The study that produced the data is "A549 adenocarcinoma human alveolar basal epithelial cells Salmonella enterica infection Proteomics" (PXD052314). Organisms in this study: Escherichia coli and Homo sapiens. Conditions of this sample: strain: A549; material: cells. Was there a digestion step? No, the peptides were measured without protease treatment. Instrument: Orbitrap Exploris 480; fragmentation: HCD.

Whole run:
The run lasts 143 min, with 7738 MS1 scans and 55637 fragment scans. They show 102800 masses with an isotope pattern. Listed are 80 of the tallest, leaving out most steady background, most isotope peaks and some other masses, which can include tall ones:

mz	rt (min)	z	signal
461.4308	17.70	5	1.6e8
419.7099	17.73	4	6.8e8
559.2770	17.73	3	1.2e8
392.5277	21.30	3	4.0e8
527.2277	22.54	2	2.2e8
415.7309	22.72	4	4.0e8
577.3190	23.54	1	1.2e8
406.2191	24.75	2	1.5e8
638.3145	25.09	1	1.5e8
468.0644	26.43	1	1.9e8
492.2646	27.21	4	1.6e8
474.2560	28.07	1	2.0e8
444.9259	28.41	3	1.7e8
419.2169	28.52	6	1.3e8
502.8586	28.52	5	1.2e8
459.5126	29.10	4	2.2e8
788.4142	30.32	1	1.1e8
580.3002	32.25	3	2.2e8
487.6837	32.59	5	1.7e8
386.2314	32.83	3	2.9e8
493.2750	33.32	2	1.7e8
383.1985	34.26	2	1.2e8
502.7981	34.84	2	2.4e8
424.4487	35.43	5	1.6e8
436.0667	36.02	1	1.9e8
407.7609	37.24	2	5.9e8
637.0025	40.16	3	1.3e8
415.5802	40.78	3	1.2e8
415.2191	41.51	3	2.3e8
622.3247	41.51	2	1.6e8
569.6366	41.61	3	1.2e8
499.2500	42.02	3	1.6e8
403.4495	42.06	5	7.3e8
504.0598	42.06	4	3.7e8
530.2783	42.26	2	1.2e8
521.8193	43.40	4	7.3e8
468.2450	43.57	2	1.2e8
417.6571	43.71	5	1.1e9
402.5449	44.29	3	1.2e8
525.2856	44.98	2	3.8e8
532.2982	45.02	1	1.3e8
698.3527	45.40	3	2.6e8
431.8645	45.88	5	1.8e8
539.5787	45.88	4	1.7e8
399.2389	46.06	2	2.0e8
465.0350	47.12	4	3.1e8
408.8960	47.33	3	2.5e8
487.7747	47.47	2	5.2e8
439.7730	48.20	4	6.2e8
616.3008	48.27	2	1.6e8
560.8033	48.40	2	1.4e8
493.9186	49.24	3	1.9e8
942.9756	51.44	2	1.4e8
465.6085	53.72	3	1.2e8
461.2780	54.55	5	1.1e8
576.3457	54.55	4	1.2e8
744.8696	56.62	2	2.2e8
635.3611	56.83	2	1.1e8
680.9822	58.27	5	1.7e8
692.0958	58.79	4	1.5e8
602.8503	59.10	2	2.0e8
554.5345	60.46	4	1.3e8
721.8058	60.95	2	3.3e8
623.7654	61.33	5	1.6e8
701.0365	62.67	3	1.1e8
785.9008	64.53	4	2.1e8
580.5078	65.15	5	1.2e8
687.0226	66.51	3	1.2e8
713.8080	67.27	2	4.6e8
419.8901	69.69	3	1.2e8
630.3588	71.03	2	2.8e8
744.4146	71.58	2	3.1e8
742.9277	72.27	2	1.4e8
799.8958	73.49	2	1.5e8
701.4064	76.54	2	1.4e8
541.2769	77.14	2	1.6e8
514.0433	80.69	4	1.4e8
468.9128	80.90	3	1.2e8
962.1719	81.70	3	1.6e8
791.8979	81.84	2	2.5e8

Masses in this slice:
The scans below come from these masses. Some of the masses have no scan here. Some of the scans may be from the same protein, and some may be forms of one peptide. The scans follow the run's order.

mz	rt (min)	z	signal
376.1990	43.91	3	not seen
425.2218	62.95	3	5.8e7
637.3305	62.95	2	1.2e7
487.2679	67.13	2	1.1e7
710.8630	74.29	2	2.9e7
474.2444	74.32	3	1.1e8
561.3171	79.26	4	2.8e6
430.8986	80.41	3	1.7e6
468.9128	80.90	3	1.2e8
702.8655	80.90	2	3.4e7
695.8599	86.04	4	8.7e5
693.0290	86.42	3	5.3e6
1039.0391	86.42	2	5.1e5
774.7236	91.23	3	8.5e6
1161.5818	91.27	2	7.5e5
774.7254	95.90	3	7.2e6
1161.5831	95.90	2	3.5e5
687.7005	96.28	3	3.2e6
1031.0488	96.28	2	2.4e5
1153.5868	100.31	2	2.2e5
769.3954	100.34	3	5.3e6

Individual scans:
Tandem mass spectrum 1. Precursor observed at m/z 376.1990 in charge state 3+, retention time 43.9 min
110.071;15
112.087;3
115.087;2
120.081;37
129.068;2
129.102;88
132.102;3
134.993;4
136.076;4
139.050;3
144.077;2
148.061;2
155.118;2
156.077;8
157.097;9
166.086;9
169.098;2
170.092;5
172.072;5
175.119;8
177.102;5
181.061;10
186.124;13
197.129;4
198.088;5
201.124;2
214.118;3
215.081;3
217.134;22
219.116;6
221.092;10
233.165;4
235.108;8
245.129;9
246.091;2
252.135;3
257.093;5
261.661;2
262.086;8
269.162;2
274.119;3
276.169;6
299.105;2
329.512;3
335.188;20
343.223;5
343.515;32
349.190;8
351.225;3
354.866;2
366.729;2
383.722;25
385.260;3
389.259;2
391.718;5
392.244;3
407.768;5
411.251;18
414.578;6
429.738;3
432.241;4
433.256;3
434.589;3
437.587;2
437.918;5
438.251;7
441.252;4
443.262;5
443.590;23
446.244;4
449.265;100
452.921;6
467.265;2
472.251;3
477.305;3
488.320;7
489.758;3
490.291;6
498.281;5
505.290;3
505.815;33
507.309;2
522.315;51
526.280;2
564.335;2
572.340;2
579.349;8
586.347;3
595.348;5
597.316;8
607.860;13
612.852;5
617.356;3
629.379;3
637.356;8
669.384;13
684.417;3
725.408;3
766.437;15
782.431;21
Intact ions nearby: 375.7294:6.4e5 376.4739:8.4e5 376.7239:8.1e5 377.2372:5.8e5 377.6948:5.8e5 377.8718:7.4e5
Leading candidate: NM[+15.9949]VPFPRLH
ID confidence: 0.99
From: Tubulin beta chain (TUBB, P07437) (or a close relative)
Fragment ions: 522.315: y4, 120.081: imm(F), 383.722: y6(2+), 766.437: y6, 110.071: imm(H), 669.384: y5, 156.077: y1, 262.086: b2, 198.088: b2-CH4SO, 498.281: PFPR internal, 441.252: VPFP internal, 433.256: y7(2+), 112.087: imm(R-NH3), 505.290: y4-NH3, 261.661: y4(2+), 269.162: y2, 354.866: p-CH4SO(3+)

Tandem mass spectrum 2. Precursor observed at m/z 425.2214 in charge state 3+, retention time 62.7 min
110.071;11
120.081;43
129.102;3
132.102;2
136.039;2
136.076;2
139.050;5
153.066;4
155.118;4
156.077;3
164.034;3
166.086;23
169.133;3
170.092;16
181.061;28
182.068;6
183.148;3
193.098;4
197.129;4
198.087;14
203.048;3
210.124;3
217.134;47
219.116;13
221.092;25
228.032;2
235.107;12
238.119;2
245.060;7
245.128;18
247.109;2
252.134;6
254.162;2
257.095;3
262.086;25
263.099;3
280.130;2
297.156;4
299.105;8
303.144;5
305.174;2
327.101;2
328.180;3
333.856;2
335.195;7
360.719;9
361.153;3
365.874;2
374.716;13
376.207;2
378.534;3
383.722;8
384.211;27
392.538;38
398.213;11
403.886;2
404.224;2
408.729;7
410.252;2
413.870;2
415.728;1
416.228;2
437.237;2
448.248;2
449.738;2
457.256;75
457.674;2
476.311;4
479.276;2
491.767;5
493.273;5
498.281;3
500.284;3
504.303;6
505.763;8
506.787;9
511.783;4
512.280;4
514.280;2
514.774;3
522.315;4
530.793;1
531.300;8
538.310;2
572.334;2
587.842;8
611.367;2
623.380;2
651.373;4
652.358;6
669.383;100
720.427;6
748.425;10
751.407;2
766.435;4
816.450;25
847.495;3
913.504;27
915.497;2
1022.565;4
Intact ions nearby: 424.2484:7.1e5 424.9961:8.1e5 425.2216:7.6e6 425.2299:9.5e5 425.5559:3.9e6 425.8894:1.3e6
Against scan 1, this peptide measures about 147.07 Da heavier. The peaks in common include that scan's b2. Shifted by that mass, divided by the ion's charge: scan 1's y1 to 303.144 (y2 here), y2 to 416.228 (y3 here), y4 to 669.383 (y5 here), y4(2+) to 335.195 (y5(2+) here), y5 to 816.450 (y6 here).
Leading candidate: NM[+15.9949]VPFPRLHF
ID confidence: 0.99
From: Tubulin beta chain (TUBB, P07437) (or a close relative)
Fragment ions: 669.383: y5, 457.256: y7(2+), 217.134: PF-CO internal, 120.081: imm(F), 913.504: y7, 816.450: y6, 262.086: b2, 166.086: y1, 245.128: PF internal, 198.087: b2-CH4SO, 219.116: M[+15.9949]V-CO internal, 110.071: imm(H), 748.425: PFPRLH internal, 506.787: y8(2+), 245.060: b2-NH3, 408.729: y6(2+), 335.195: y5(2+), 652.358: y5-NH3, 504.303: PRLH internal, 303.144: y2, 197.129: VP internal, 297.156: b3-CH4SO, 169.133: VP-CO internal, 361.153: b3, 498.281: y8-NH3(2+), 611.367: PFPRL internal, 404.224: p-CH4SO(3+) M+1, 416.228: y3, 305.174: y7(3+), 572.334: y4, 254.162: PR internal, 403.886: p-CH4SO(3+), 247.109: M[+15.9949]V internal

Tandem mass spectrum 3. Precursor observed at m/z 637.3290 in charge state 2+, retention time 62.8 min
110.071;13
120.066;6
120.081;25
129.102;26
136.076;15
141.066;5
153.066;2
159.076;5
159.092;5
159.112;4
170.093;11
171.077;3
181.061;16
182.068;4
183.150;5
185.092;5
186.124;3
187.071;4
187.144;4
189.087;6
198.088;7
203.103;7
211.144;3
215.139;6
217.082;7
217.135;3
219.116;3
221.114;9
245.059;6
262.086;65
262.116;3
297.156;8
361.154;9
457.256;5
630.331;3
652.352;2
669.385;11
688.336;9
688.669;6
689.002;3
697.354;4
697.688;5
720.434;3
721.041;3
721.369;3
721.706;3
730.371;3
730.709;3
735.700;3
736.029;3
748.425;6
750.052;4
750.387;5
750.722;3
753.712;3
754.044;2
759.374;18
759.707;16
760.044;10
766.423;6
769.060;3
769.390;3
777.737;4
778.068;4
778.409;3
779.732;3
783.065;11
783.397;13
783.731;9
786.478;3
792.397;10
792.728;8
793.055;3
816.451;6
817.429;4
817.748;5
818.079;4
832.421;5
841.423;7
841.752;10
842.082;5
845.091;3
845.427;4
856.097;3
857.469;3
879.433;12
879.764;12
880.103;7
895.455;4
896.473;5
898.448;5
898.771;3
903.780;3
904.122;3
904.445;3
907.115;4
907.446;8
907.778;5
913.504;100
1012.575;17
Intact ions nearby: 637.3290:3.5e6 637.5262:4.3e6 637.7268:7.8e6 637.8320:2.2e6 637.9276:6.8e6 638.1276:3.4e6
Same neutral mass as scan 2, in a different charge state and at about the same time. Recurring here: scan 2's b2, b3, y5, y6, y7 and y7(2+).
Leading candidate: NM[+15.9949]VPFPRLHF
ID confidence: 0.90
From: Tubulin beta chain (TUBB, P07437) (or a close relative)
Fragment ions: 913.504: y7, 262.086: b2, 120.081: imm(F), 1012.575: y8, 110.071: imm(H), 669.385: y5, 361.154: b3, 297.156: b3-CH4SO, 198.088: b2-CH4SO, 748.425: PFPRLH internal, 816.451: y6, 245.059: b2-NH3, 896.473: y7-NH3, 457.256: y7(2+), 652.352: y5-NH3

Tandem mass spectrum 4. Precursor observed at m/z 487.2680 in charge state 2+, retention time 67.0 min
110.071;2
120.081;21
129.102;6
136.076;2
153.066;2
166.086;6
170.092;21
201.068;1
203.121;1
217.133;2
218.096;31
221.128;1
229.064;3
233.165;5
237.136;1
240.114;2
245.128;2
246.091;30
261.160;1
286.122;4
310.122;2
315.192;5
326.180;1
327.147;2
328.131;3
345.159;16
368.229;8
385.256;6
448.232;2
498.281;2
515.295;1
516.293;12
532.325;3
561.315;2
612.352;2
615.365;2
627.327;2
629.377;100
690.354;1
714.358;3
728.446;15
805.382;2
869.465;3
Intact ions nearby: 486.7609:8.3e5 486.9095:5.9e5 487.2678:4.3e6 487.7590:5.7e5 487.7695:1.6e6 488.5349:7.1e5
Leading candidate: NMVPFPRL
ID confidence: 0.99
From: Tubulin beta chain (TUBB, P07437) (or a close relative)
Fragment ions: 629.377: y5, 218.096: a2, 246.091: b2, 120.081: imm(F), 345.159: b3, 728.446: y6, 368.229: y3-NH3, 385.256: y3, 315.192: y5(2+), 328.131: b3-NH3, 229.064: b2-NH3, 532.325: y4, 217.133: PF-CO internal, 498.281: PFPR internal, 612.352: y5-NH3, 245.128: PF internal, 327.147: b3-H2O, 515.295: y4-NH3

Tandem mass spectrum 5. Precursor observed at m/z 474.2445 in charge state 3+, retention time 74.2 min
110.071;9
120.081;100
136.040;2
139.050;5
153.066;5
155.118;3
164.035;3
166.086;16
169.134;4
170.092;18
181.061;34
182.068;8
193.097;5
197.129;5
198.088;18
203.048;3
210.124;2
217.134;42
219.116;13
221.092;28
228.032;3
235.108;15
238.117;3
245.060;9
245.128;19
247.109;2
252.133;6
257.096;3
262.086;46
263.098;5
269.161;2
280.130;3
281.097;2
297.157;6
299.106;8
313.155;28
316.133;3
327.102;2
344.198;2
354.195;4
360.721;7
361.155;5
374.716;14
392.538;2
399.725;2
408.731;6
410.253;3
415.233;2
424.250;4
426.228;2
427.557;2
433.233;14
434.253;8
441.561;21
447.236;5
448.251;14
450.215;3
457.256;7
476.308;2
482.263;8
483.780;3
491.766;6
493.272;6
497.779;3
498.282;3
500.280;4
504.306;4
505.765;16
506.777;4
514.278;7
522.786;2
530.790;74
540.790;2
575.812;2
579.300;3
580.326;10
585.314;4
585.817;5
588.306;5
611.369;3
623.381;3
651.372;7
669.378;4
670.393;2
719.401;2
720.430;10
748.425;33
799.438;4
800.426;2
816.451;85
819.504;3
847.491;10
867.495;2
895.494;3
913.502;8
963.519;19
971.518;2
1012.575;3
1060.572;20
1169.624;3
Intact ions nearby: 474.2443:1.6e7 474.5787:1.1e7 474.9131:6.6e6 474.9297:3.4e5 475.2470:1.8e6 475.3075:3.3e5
Relative to scan 3, this peptide measures about 147.07 Da heavier. The peaks in common include that scan's b2 and b3. Moved by the same mass, divided by the ion's charge: scan 3's y5 to 816.451 (y6 here), y6 to 963.519 (y7 here), y7 to 1060.572 (y8 here), y7(2+) to 530.790 (y8(2+) here).
Leading candidate: NM[+15.9949]VPFPRLHFF
ID confidence: 0.99
From: Tubulin beta chain (TUBB, P07437) (or a close relative)
Fragment ions: 120.081: imm(F), 816.451: y6, 530.790: y8(2+), 262.086: b2, 217.134: PF-CO internal, 748.425: PFPRLH internal, 313.155: y2, 1060.572: y8, 963.519: y7, 245.128: PF internal, 198.088: b2-CH4SO, 166.086: y1, 219.116: M[+15.9949]V-CO internal, 580.326: y9(2+), 110.071: imm(H), 245.060: b2-NH3, 482.263: y7(2+), 651.372: PRLHF internal, 297.157: b3-CH4SO, 408.731: y6(2+), 361.155: b3, 197.129: VP internal, 504.306: PRLH internal, 354.195: y8(3+), 169.134: VP-CO internal, 611.369: PFPRL internal, 498.282: PFPR internal, 450.215: y3, 719.401: y5, 344.198: VPF internal, 971.518: b8, 247.109: M[+15.9949]V internal

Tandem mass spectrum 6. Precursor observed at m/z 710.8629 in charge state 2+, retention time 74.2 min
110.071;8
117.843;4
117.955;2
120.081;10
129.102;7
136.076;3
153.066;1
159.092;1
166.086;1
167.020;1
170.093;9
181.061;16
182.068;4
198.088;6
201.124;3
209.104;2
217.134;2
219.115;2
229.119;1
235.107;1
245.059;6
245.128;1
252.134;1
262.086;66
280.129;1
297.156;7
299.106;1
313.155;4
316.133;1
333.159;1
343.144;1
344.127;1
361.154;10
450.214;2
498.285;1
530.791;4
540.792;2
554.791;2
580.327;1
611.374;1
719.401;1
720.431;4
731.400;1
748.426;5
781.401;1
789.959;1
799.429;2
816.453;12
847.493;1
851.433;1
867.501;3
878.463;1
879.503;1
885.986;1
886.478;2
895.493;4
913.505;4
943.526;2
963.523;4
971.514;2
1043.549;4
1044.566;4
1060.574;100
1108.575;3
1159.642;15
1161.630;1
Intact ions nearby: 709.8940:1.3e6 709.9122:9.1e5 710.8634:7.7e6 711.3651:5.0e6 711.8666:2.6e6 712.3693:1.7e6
Same neutral mass as scan 5, in a different charge state and at about the same time. The peaks in common include scan 5's y2, y3, y5, y6, y7, y8, y8(2+) and y9(2+).
Leading candidate: NM[+15.9949]VPFPRLHFF
ID confidence: 0.99
From: Tubulin beta chain (TUBB, P07437) (or a close relative)
Fragment ions: 1060.574: y8, 262.086: b2, 1159.642: y9, 816.453: y6, 361.154: b3, 120.081: imm(F), 110.071: imm(H), 297.156: b3-CH4SO, 245.059: b2-NH3, 198.088: b2-CH4SO, 748.426: PFPRLH internal, 963.523: y7, 530.791: y8(2+), 1043.549: y8-NH3, 313.155: y2, 1108.575: b9, 217.134: PF-CO internal, 971.514: b8, 799.429: y6-NH3, 943.526: a8, 450.214: y3, 554.791: b9(2+), 344.127: b3-NH3, 343.144: b3-H2O, 498.285: PFPR internal, 580.327: y9(2+), 245.128: PF internal, 333.159: a3, 719.401: y5, 166.086: y1

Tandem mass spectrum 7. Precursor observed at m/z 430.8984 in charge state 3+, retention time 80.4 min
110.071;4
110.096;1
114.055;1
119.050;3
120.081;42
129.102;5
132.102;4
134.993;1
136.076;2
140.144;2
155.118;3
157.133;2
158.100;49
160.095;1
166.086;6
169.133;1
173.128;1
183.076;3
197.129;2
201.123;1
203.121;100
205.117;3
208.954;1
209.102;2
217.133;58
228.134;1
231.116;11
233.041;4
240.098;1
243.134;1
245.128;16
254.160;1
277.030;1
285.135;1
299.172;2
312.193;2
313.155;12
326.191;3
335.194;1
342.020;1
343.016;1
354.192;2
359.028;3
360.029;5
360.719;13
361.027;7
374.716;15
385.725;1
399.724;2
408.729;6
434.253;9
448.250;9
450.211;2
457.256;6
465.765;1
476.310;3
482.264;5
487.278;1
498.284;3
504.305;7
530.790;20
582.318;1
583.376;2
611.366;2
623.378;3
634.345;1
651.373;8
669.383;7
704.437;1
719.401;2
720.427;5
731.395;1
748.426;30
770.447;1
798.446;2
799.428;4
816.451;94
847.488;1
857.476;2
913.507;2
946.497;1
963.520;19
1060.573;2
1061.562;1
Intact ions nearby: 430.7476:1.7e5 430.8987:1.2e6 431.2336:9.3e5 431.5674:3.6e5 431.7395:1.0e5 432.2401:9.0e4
Against scan 6, this peptide measures about 130.04 Da lighter. The peaks in common include that scan's y1, y2, y3, y5, y6, y7, y8 and y8(2+). Shifted by that mass: scan 6's b3 to 231.116 (b2 here).
Leading candidate: MVPFPRLHFF
ID confidence: 0.99
From: Tubulin beta chain (TUBB, P07437) (or a close relative)
Fragment ions: 203.121: a2, 816.451: y6, 217.133: PF-CO internal, 120.081: imm(F), 748.426: PFPRLH internal, 530.790: y8(2+), 963.520: y7, 245.128: PF internal, 313.155: y2, 231.116: b2, 651.373: PRLHF internal, 504.305: PRLH internal, 408.729: y6(2+), 166.086: y1, 482.264: y7(2+), 799.428: y6-NH3, 110.071: imm(H), 498.284: PFPR internal, 450.211: y3, 611.366: PFPRL internal, 197.129: VP internal, 719.401: y5, 1060.573: y8, 169.133: VP-CO internal, 254.160: PR internal, 285.135: HF internal, 946.497: y7-NH3

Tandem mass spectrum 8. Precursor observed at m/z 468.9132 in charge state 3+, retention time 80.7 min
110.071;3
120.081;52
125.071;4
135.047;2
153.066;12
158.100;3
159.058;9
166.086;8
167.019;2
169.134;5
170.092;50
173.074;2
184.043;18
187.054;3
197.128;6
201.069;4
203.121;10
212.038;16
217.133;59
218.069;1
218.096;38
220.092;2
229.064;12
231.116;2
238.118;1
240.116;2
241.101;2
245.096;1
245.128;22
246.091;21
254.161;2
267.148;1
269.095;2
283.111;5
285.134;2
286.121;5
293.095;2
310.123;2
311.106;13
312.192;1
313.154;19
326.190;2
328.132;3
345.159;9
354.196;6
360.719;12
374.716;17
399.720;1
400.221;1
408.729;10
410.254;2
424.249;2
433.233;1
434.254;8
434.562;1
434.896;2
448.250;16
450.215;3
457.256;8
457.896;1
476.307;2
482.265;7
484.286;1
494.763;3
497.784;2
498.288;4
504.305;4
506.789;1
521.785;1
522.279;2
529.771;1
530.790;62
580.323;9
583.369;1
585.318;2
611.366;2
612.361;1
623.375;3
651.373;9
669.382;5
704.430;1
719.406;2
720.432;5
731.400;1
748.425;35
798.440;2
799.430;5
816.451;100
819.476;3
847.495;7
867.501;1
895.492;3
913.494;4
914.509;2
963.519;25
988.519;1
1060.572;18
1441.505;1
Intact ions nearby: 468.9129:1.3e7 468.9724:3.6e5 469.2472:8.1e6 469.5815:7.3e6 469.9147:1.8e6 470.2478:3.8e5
Relative to scan 6, this peptide measures about 15.99 Da lighter. Shared peaks include that scan's y2, y3, y5, y6, y7, y8, y8(2+) and y9(2+). Shifted by that mass: that scan's b2 to 246.091, b3 to 345.159.
Leading candidate: NMVPFPRLHFF
ID confidence: 0.99
From: Tubulin beta chain (TUBB, P07437) (or a close relative)
Fragment ions: 816.451: y6, 530.790: y8(2+), 217.133: PF-CO internal, 120.081: imm(F), 218.096: a2, 748.425: PFPRLH internal, 963.519: y7, 245.128: PF internal, 246.091: b2, 313.154: y2, 1060.572: y8, 229.064: b2-NH3, 203.121: MV-CO internal, 408.729: y6(2+), 345.159: b3, 580.323: y9(2+), 651.373: PRLHF internal, 166.086: y1, 482.265: y7(2+), 354.196: y8(3+), 197.128: VP internal, 799.430: y6-NH3, 169.134: VP-CO internal, 504.305: PRLH internal, 110.071: imm(H), 450.215: y3, 328.132: b3-NH3, 611.366: PFPRL internal, 231.116: MV internal, 719.406: y5, 285.134: HF internal, 254.161: PR internal, 522.279: y8-NH3(2+), 400.221: y6-NH3(2+)

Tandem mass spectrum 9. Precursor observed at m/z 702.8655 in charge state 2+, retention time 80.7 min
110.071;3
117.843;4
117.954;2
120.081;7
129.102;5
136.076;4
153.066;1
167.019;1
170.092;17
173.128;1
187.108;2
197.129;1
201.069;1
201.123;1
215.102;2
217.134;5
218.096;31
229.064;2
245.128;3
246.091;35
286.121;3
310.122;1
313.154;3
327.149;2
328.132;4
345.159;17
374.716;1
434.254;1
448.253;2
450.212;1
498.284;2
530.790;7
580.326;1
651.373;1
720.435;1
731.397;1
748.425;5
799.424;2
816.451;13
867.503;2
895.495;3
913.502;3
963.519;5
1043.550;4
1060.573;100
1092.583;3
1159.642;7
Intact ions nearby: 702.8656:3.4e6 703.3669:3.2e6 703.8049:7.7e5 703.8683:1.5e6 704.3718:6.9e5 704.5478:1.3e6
Same neutral mass as scan 8, at another charge and at about the same time. Shared peaks include scan 8's b3, y2, y3, y6, y7, y8, y8(2+) and y9(2+).
Leading candidate: NMVPFPRLHFF
ID confidence: 0.99
From: Tubulin beta chain (TUBB, P07437) (or a close relative)
Fragment ions: 1060.573: y8, 246.091: b2, 218.096: a2, 345.159: b3, 816.451: y6, 120.081: imm(F), 530.790: y8(2+), 1159.642: y9, 748.425: PFPRLH internal, 217.134: PF-CO internal, 963.519: y7, 1043.550: y8-NH3, 328.132: b3-NH3, 110.071: imm(H), 245.128: PF internal, 313.154: y2, 1092.583: b9, 229.064: b2-NH3, 799.424: y6-NH3, 498.284: PFPR internal, 327.149: b3-H2O, 450.212: y3, 580.326: y9(2+), 651.373: PRLHF internal, 197.129: VP internal

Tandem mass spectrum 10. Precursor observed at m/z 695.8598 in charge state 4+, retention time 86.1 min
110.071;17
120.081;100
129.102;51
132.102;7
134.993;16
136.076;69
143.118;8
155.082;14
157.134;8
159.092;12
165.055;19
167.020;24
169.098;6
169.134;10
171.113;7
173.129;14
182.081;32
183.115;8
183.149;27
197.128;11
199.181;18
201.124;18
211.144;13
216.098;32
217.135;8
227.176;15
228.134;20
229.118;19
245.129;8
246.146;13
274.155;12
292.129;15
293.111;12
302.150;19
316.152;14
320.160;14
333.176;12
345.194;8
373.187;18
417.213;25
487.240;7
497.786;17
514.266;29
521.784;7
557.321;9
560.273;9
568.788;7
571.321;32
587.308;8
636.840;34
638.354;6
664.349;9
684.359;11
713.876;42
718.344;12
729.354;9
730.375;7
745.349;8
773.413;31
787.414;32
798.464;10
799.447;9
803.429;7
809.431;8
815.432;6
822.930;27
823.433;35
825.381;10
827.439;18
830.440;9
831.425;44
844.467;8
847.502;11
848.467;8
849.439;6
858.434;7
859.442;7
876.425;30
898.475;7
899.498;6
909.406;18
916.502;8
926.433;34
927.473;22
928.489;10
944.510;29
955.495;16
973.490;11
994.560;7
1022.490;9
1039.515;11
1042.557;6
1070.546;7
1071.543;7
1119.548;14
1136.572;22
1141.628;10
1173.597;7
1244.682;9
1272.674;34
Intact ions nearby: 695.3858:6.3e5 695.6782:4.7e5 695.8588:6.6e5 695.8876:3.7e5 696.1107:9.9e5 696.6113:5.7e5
Leading candidate: VPFPRLHFFMPGFAPLTSRGSQQY
ID confidence: 0.99
From: Tubulin beta chain (TUBB, P07437) (or a close relative)
Fragment ions: 120.081: imm(F), 136.076: imm(Y), 713.876: b12(2+), 823.433: b14(2+) M+1, 926.433: y8, 636.840: b10(2+), 1272.674: b10, 787.414: b13(2+), 571.321: b9(2+), 182.081: y1, 822.930: b14(2+), 1136.572: y10, 927.473: p(3+), 302.150: PGF internal, 373.187: PGFA internal, 909.406: y8-NH3, 110.071: imm(H), 497.786: b8(2+), 292.129: y2-H2O, 1119.548: y10-NH3, 293.111: y2-NH3, 1039.515: y9, 197.128: b2, 847.502: b7, 825.381: y7, 1141.628: b9, 169.134: a2, 1022.490: y9-NH3, 1244.682: a10, 560.273: y10-NH3(2+), 994.560: b8, 568.788: y10(2+)

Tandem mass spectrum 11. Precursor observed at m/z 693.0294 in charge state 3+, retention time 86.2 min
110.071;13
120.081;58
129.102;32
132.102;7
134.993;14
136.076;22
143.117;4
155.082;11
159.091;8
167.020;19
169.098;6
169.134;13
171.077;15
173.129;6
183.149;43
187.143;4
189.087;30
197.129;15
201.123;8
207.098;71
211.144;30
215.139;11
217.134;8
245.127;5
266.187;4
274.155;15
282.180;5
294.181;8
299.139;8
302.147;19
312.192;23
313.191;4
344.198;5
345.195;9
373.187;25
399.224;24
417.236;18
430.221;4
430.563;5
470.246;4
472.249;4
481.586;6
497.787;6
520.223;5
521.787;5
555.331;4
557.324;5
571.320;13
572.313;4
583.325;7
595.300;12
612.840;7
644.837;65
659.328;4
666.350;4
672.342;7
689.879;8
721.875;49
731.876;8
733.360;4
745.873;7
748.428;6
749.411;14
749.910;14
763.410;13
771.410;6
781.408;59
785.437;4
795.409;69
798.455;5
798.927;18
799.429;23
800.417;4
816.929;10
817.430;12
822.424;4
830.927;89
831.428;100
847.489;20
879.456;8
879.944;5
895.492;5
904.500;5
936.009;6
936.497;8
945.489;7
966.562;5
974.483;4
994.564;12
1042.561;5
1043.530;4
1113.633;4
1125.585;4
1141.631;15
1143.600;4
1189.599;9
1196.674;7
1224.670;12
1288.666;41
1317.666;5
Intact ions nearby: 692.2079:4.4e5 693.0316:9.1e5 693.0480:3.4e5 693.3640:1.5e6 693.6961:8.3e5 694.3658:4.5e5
Against scan 10, this peptide measures about 703.34 Da lighter. Shared peaks include scan 10's b2, b7, b8, b8(2+), b9 and b9(2+).
Leading candidate: VPFPRLHFFM[+15.9949]PGFAPLTS
ID confidence: 0.99
From: Tubulin beta chain (TUBB, P07437) (or a close relative)
Fragment ions: 831.428: b14(2+) M+1, 830.927: b14(2+), 207.098: y2, 795.409: b13(2+), 644.837: b10(2+), 120.081: imm(F), 721.875: b12(2+), 183.149: PL-CO internal, 1288.666: b10, 189.087: y2-H2O, 211.144: PL internal, 373.187: PGFA internal, 399.224: y4-H2O, 312.192: PLT internal, 847.489: b7, 417.236: y4, 197.129: b2, 1141.631: b9, 169.134: a2, 571.320: b9(2+), 110.071: imm(H), 1224.670: b10-CH4SO, 994.564: b8, 155.082: PG internal, 215.139: LT internal, 294.181: PLT-H2O internal, 879.456: b15(2+), 217.134: PF-CO internal, 583.325: PGFAPL internal, 169.098: AP internal, 497.787: b8(2+), 748.428: PFPRLH internal, 771.410: y8-H2O, 344.198: b3, 282.180: APL internal, 966.562: a8, 245.127: PF internal, 187.143: LT-CO internal, 1113.633: a9

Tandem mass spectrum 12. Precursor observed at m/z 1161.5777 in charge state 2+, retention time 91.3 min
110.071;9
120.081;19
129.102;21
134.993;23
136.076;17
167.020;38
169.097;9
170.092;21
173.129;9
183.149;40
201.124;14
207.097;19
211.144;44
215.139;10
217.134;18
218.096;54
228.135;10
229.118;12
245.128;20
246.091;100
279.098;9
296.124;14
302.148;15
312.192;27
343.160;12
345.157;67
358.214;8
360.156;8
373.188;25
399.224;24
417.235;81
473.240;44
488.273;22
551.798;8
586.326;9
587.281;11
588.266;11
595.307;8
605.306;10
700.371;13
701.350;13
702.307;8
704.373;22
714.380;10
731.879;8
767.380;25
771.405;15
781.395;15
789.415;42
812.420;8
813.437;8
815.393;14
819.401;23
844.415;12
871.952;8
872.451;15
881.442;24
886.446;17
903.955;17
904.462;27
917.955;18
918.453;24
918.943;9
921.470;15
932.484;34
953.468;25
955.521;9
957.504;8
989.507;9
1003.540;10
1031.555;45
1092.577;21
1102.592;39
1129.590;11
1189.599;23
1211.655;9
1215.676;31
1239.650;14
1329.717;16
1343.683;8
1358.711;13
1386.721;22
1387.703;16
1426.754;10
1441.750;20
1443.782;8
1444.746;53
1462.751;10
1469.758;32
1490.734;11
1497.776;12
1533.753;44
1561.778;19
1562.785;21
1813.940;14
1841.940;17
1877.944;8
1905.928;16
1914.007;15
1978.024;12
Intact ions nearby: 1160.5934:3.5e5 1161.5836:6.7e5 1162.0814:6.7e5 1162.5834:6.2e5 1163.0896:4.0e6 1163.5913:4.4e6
Relative to scan 11, this peptide measures about 245.07 Da heavier. Recurring here: scan 11's y2 and y4. Moved by the same mass, divided by the ion's charge: that scan's b7 to 1092.577 (b9 here), b8 to 1239.650 (b10 here), b9 to 1386.721 (b11 here), b10 to 1533.753 (b12 here), b10(2+) to 767.380 (b12(2+) here).
Leading candidate: NMVPFPRLHFFM[+15.9949]PGFAPLTS
ID confidence: 0.99
From: Tubulin beta chain (TUBB, P07437) (or a close relative)
Fragment ions: 246.091: b2, 417.235: y4, 345.157: b3, 218.096: a2, 1533.753: b12, 789.415: y8, 1469.758: b12-CH4SO, 312.192: PLT internal, 767.380: b12(2+), 373.188: PGFA internal, 953.468: b16(2+), 399.224: y4-H2O, 918.453: b15(2+) M+1, 488.273: y5, 1386.721: b11, 1092.577: b9, 120.081: imm(F), 207.097: y2, 917.955: b15(2+), 1841.940: b16-CH4SO, 1905.928: b16, 771.405: y8-H2O, 302.148: PGF internal, 872.451: y9-CH4SO, 1914.007: y17-CH4SO, 1239.650: b10, 844.415: b14(2+), 1129.590: p-CH4SO(2+), 955.521: b8, 110.071: imm(H), 1211.655: a10, 989.507: y17(2+), 957.504: y17-CH4SO(2+), 1877.944: a16

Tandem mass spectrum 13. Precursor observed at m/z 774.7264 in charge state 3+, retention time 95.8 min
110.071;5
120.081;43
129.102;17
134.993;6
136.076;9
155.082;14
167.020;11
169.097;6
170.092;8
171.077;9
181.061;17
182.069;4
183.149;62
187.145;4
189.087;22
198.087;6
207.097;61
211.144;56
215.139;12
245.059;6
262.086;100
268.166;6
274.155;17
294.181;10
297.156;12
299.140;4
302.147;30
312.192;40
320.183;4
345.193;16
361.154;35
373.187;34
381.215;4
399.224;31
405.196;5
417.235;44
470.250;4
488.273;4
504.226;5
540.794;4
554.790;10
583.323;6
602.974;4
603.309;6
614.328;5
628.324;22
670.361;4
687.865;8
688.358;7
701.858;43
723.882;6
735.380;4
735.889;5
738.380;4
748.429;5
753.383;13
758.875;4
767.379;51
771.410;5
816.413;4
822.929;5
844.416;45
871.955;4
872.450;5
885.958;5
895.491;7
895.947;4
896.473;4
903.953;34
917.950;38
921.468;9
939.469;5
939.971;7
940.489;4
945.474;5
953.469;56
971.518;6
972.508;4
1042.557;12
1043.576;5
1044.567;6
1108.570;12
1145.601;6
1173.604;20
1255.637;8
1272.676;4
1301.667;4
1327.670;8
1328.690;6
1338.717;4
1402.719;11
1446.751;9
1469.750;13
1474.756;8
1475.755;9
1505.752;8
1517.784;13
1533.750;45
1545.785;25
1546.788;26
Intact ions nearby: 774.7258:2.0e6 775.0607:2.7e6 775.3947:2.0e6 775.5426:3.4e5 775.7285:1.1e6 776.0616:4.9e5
Same neutral mass as scan 12, in a different charge state, but 4 min later. A modification may sit on another residue here, which would move the fragments between the two sites. The peaks in common include scan 12's b12, b12(2+), b14(2+), b15(2+), b16(2+), y2, y4 and y5.
Leading candidate: NM[+15.9949]VPFPRLHFFMPGFAPLTS
ID confidence: 0.99
From: Tubulin beta chain (TUBB, P07437) (or a close relative)
Fragment ions: 262.086: b2, 183.149: PL-CO internal, 207.097: y2, 953.469: b16(2+), 211.144: PL internal, 767.379: b12(2+), 1533.750: b12, 844.416: b14(2+), 417.235: y4, 120.081: imm(F), 701.858: b11(2+), 312.192: PLT internal, 917.950: b15(2+), 361.154: b3, 373.187: PGFA internal, 399.224: y4-H2O, 189.087: y2-H2O, 628.324: b10(2+), 155.082: PG internal, 1469.750: b12-CH4SO, 215.139: LT internal, 1108.570: b9, 297.156: b3-CH4SO, 1402.719: b11, 554.790: b9(2+), 294.181: PLT-H2O internal, 1255.637: b10, 1505.752: a12, 169.097: AP internal, 198.087: b2-CH4SO, 245.059: b2-NH3, 971.518: b8, 1044.567: b9-CH4SO, 583.323: PGFAPL internal, 110.071: imm(H), 748.429: PFPRLH internal, 771.410: y8-H2O, 972.508: y17-H2O(2+), 1338.717: b11-CH4SO, 320.183: y3, 488.273: y5, 187.145: LT-CO internal

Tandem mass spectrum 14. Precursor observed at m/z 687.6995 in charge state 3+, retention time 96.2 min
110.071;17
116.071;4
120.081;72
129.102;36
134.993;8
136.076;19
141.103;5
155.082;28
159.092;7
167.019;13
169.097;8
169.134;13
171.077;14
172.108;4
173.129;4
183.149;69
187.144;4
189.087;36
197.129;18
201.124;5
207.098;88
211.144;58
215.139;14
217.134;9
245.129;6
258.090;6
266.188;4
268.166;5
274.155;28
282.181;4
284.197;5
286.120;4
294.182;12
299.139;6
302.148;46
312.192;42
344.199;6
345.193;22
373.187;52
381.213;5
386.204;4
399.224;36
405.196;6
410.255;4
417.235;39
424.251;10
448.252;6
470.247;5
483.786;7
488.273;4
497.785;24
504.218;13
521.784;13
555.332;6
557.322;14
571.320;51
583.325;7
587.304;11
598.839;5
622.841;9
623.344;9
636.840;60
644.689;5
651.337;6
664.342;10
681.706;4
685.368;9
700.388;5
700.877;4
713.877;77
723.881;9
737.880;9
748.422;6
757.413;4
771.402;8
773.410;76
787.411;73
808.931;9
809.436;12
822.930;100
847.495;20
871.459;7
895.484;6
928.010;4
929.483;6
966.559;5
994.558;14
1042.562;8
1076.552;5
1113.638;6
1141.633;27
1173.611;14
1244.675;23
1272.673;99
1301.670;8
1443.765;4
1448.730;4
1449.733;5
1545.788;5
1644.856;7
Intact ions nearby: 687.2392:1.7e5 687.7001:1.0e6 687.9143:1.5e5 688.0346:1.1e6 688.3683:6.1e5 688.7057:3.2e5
Relative to scan 11, this peptide measures about 15.99 Da lighter. Shared peaks include scan 11's b3, b7, b8, b8(2+), b9, b9(2+), y2 and y4. Moved by the same mass, divided by the ion's charge: that scan's b10 to 1272.673, b10(2+) to 636.840, b12(2+) to 713.877, b13(2+) to 787.411, b14(2+) to 822.930.
Leading candidate: VPFPRLHFFMPGFAPLTS
ID confidence: 0.99
From: Tubulin beta chain (TUBB, P07437) (or a close relative)
Fragment ions: 822.930: b14(2+), 1272.673: b10, 207.098: y2, 713.877: b12(2+), 787.411: b13(2+), 120.081: imm(F), 183.149: PL-CO internal, 636.840: b10(2+), 211.144: PL internal, 373.187: PGFA internal, 571.320: b9(2+), 302.148: PGF internal, 312.192: PLT internal, 417.235: y4, 399.224: y4-H2O, 189.087: y2-H2O, 155.082: PG internal, 1141.633: b9, 497.785: b8(2+), 1244.675: a10, 847.495: b7, 197.129: b2, 110.071: imm(H), 994.558: b8, 215.139: LT internal, 169.134: a2, 294.182: PLT-H2O internal, 424.251: b7(2+), 685.368: b11(2+), 217.134: PF-CO internal, 169.097: AP internal, 771.402: y8-H2O, 583.325: PGFAPL internal, 1644.856: b14, 871.459: b15(2+), 245.129: PF internal, 344.199: b3, 1113.638: a9, 748.422: PFPRLH internal, 141.103: AP-CO internal, 488.273: y5, 187.144: LT-CO internal, 286.120: MPG internal, 282.181: APL internal

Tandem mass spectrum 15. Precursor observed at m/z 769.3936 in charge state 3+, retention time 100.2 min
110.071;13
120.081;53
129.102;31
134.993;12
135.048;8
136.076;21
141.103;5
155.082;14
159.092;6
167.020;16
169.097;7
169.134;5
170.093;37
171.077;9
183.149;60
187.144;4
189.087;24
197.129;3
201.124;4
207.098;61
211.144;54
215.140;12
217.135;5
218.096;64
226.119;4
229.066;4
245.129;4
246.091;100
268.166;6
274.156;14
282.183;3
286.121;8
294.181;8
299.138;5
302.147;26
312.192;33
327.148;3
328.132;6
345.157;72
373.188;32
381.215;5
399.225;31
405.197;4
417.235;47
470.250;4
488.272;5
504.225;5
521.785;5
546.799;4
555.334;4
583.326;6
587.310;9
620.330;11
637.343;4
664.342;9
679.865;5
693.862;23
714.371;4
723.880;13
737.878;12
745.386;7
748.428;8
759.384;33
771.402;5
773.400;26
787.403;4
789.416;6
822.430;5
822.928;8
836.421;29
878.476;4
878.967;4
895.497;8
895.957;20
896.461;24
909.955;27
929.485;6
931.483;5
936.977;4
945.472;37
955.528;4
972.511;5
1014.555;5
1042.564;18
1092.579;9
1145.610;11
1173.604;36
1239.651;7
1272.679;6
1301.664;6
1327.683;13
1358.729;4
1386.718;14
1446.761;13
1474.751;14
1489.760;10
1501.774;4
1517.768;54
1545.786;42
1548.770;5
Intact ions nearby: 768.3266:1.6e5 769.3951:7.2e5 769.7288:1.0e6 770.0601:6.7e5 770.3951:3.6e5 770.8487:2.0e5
Against scan 12, the neutral mass is about 15.98 Da lighter. Shared peaks include that scan's b8, b9, b10, b11, y2, y4, y5 and y8. Shifted by that mass, divided by the ion's charge: that scan's b12 to 1517.768, b12(2+) to 759.384, b14(2+) to 836.421, b15(2+) to 909.955, b16(2+) to 945.472.
Leading candidate: NMVPFPRLHFFMPGFAPLTS
ID confidence: 0.99
From: Tubulin beta chain (TUBB, P07437) (or a close relative)
Fragment ions: 246.091: b2, 345.157: b3, 218.096: a2, 207.098: y2, 183.149: PL-CO internal, 1517.768: b12, 211.144: PL internal, 120.081: imm(F), 417.235: y4, 945.472: b16(2+), 312.192: PLT internal, 759.384: b12(2+), 373.188: PGFA internal, 399.225: y4-H2O, 836.421: b14(2+), 909.955: b15(2+), 189.087: y2-H2O, 693.862: b11(2+), 155.082: PG internal, 1386.718: b11, 110.071: imm(H), 215.140: LT internal, 620.330: b10(2+), 1489.760: a12, 1092.579: b9, 748.428: PFPRLH internal, 294.181: PLT-H2O internal, 286.121: MPG internal, 1239.651: b10, 169.097: AP internal, 328.132: b3-NH3, 583.326: PGFAPL internal, 789.416: y8, 771.402: y8-H2O, 141.103: AP-CO internal, 972.511: y17-H2O(2+), 488.272: y5, 217.135: PF-CO internal, 169.134: VP-CO internal, 229.066: b2-NH3, 546.799: b9(2+), 187.144: LT-CO internal, 245.129: PF internal, 1358.729: a11, 955.528: b8, 282.183: APL internal, 197.129: VP internal, 327.148: b3-H2O

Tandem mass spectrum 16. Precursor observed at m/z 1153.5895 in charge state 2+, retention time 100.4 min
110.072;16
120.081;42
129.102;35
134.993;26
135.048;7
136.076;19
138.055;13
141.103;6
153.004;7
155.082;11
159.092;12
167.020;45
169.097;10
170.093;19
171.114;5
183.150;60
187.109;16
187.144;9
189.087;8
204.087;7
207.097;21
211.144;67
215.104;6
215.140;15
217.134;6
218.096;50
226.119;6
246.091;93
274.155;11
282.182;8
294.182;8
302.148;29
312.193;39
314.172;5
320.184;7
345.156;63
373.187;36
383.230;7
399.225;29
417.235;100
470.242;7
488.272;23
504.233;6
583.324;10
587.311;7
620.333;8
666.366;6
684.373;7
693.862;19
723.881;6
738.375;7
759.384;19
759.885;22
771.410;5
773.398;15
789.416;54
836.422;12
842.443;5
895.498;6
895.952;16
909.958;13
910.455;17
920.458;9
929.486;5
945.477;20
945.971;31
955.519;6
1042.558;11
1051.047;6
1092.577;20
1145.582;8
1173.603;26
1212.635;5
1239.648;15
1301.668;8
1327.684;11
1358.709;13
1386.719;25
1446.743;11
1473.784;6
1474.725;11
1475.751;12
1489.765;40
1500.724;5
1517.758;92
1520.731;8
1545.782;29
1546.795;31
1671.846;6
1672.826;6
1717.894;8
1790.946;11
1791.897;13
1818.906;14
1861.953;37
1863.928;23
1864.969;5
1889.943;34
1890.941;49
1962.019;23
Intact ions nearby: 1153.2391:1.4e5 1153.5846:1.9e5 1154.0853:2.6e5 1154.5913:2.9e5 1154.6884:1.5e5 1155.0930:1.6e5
Same neutral mass as scan 15, at another charge and at about the same time. The peaks in common include that scan's b12(2+), b14(2+), b15(2+), b16(2+), y2, y4, y5 and y8.
Leading candidate: NMVPFPRLHFFMPGFAPLTS
ID confidence: 0.99
From: Tubulin beta chain (TUBB, P07437) (or a close relative)
Fragment ions: 417.235: y4, 246.091: b2, 1517.758: b12, 211.144: PL internal, 345.156: b3, 183.150: PL-CO internal, 789.416: y8, 218.096: a2, 1890.941: b16 M+1, 120.081: imm(F), 1489.765: a12, 312.193: PLT internal, 1861.953: a16, 373.187: PGFA internal, 1889.943: b16, 945.971: b16(2+) M+1, 302.148: PGF internal, 399.225: y4-H2O, 1386.719: b11, 488.272: y5, 1962.019: y17, 759.885: b12(2+) M+1, 207.097: y2, 945.477: b16(2+), 1092.577: b9, 759.384: b12(2+), 693.862: b11(2+), 910.455: b15(2+) M+1, 110.072: imm(H), 1239.648: b10, 215.140: LT internal, 1818.906: b15, 909.958: b15(2+), 836.422: b14(2+), 1446.743: y13-H2O, 155.082: PG internal, 583.324: PGFAPL internal, 169.097: AP internal, 920.458: y9, 187.144: LT-CO internal, 282.182: APL internal, 1717.894: y15, 294.182: PLT-H2O internal, 620.333: b10(2+), 189.087: y2-H2O, 470.242: PGFAP internal, 383.230: APLT internal, 320.184: y3, 141.103: AP-CO internal, 1671.846: b14, 955.519: b8, 1864.969: y16, 842.443: b7, 1500.724: b12-NH3, 771.410: y8-H2O

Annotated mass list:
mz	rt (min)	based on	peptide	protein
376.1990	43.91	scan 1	NM[+15.9949]VPFPRLH	TUBB (or a close relative)
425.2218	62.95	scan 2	NM[+15.9949]VPFPRLHF	TUBB (or a close relative)
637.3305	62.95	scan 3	NM[+15.9949]VPFPRLHF	TUBB (or a close relative)
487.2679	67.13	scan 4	NMVPFPRL	TUBB (or a close relative)
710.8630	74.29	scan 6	NM[+15.9949]VPFPRLHFF	TUBB (or a close relative)
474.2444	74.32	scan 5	NM[+15.9949]VPFPRLHFF	TUBB (or a close relative)
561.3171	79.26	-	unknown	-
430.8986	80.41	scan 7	MVPFPRLHFF	TUBB (or a close relative)
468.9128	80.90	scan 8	NMVPFPRLHFF	TUBB (or a close relative)
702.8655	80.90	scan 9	NMVPFPRLHFF	TUBB (or a close relative)
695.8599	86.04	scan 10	VPFPRLHFFMPGFAPLTSRGSQQY	TUBB (or a close relative)
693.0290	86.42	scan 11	VPFPRLHFFM[+15.9949]PGFAPLTS	TUBB (or a close relative)
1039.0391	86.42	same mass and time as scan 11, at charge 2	VPFPRLHFFM[+15.9949]PGFAPLTS	TUBB (or a close relative)
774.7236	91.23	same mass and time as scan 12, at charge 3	NMVPFPRLHFFM[+15.9949]PGFAPLTS	TUBB (or a close relative)
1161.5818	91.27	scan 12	NMVPFPRLHFFM[+15.9949]PGFAPLTS	TUBB (or a close relative)
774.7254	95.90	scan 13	NM[+15.9949]VPFPRLHFFMPGFAPLTS	TUBB (or a close relative)
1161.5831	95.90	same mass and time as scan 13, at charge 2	NM[+15.9949]VPFPRLHFFMPGFAPLTS	TUBB (or a close relative)
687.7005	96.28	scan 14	VPFPRLHFFMPGFAPLTS	TUBB (or a close relative)
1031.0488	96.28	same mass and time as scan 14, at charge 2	VPFPRLHFFMPGFAPLTS	TUBB (or a close relative)
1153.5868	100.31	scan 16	NMVPFPRLHFFMPGFAPLTS	TUBB (or a close relative)
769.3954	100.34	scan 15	NMVPFPRLHFFMPGFAPLTS	TUBB (or a close relative)

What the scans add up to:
- Scans 1, 2, 3, 4, 5, 6, 7, 8, 9, 10, 11, 12, 13, 14, 15 and 16: 8 peptides of Tubulin beta chain (TUBB, P07437). These scans cover residues 256-281 of its 444 residues. Each could also come from a close relative.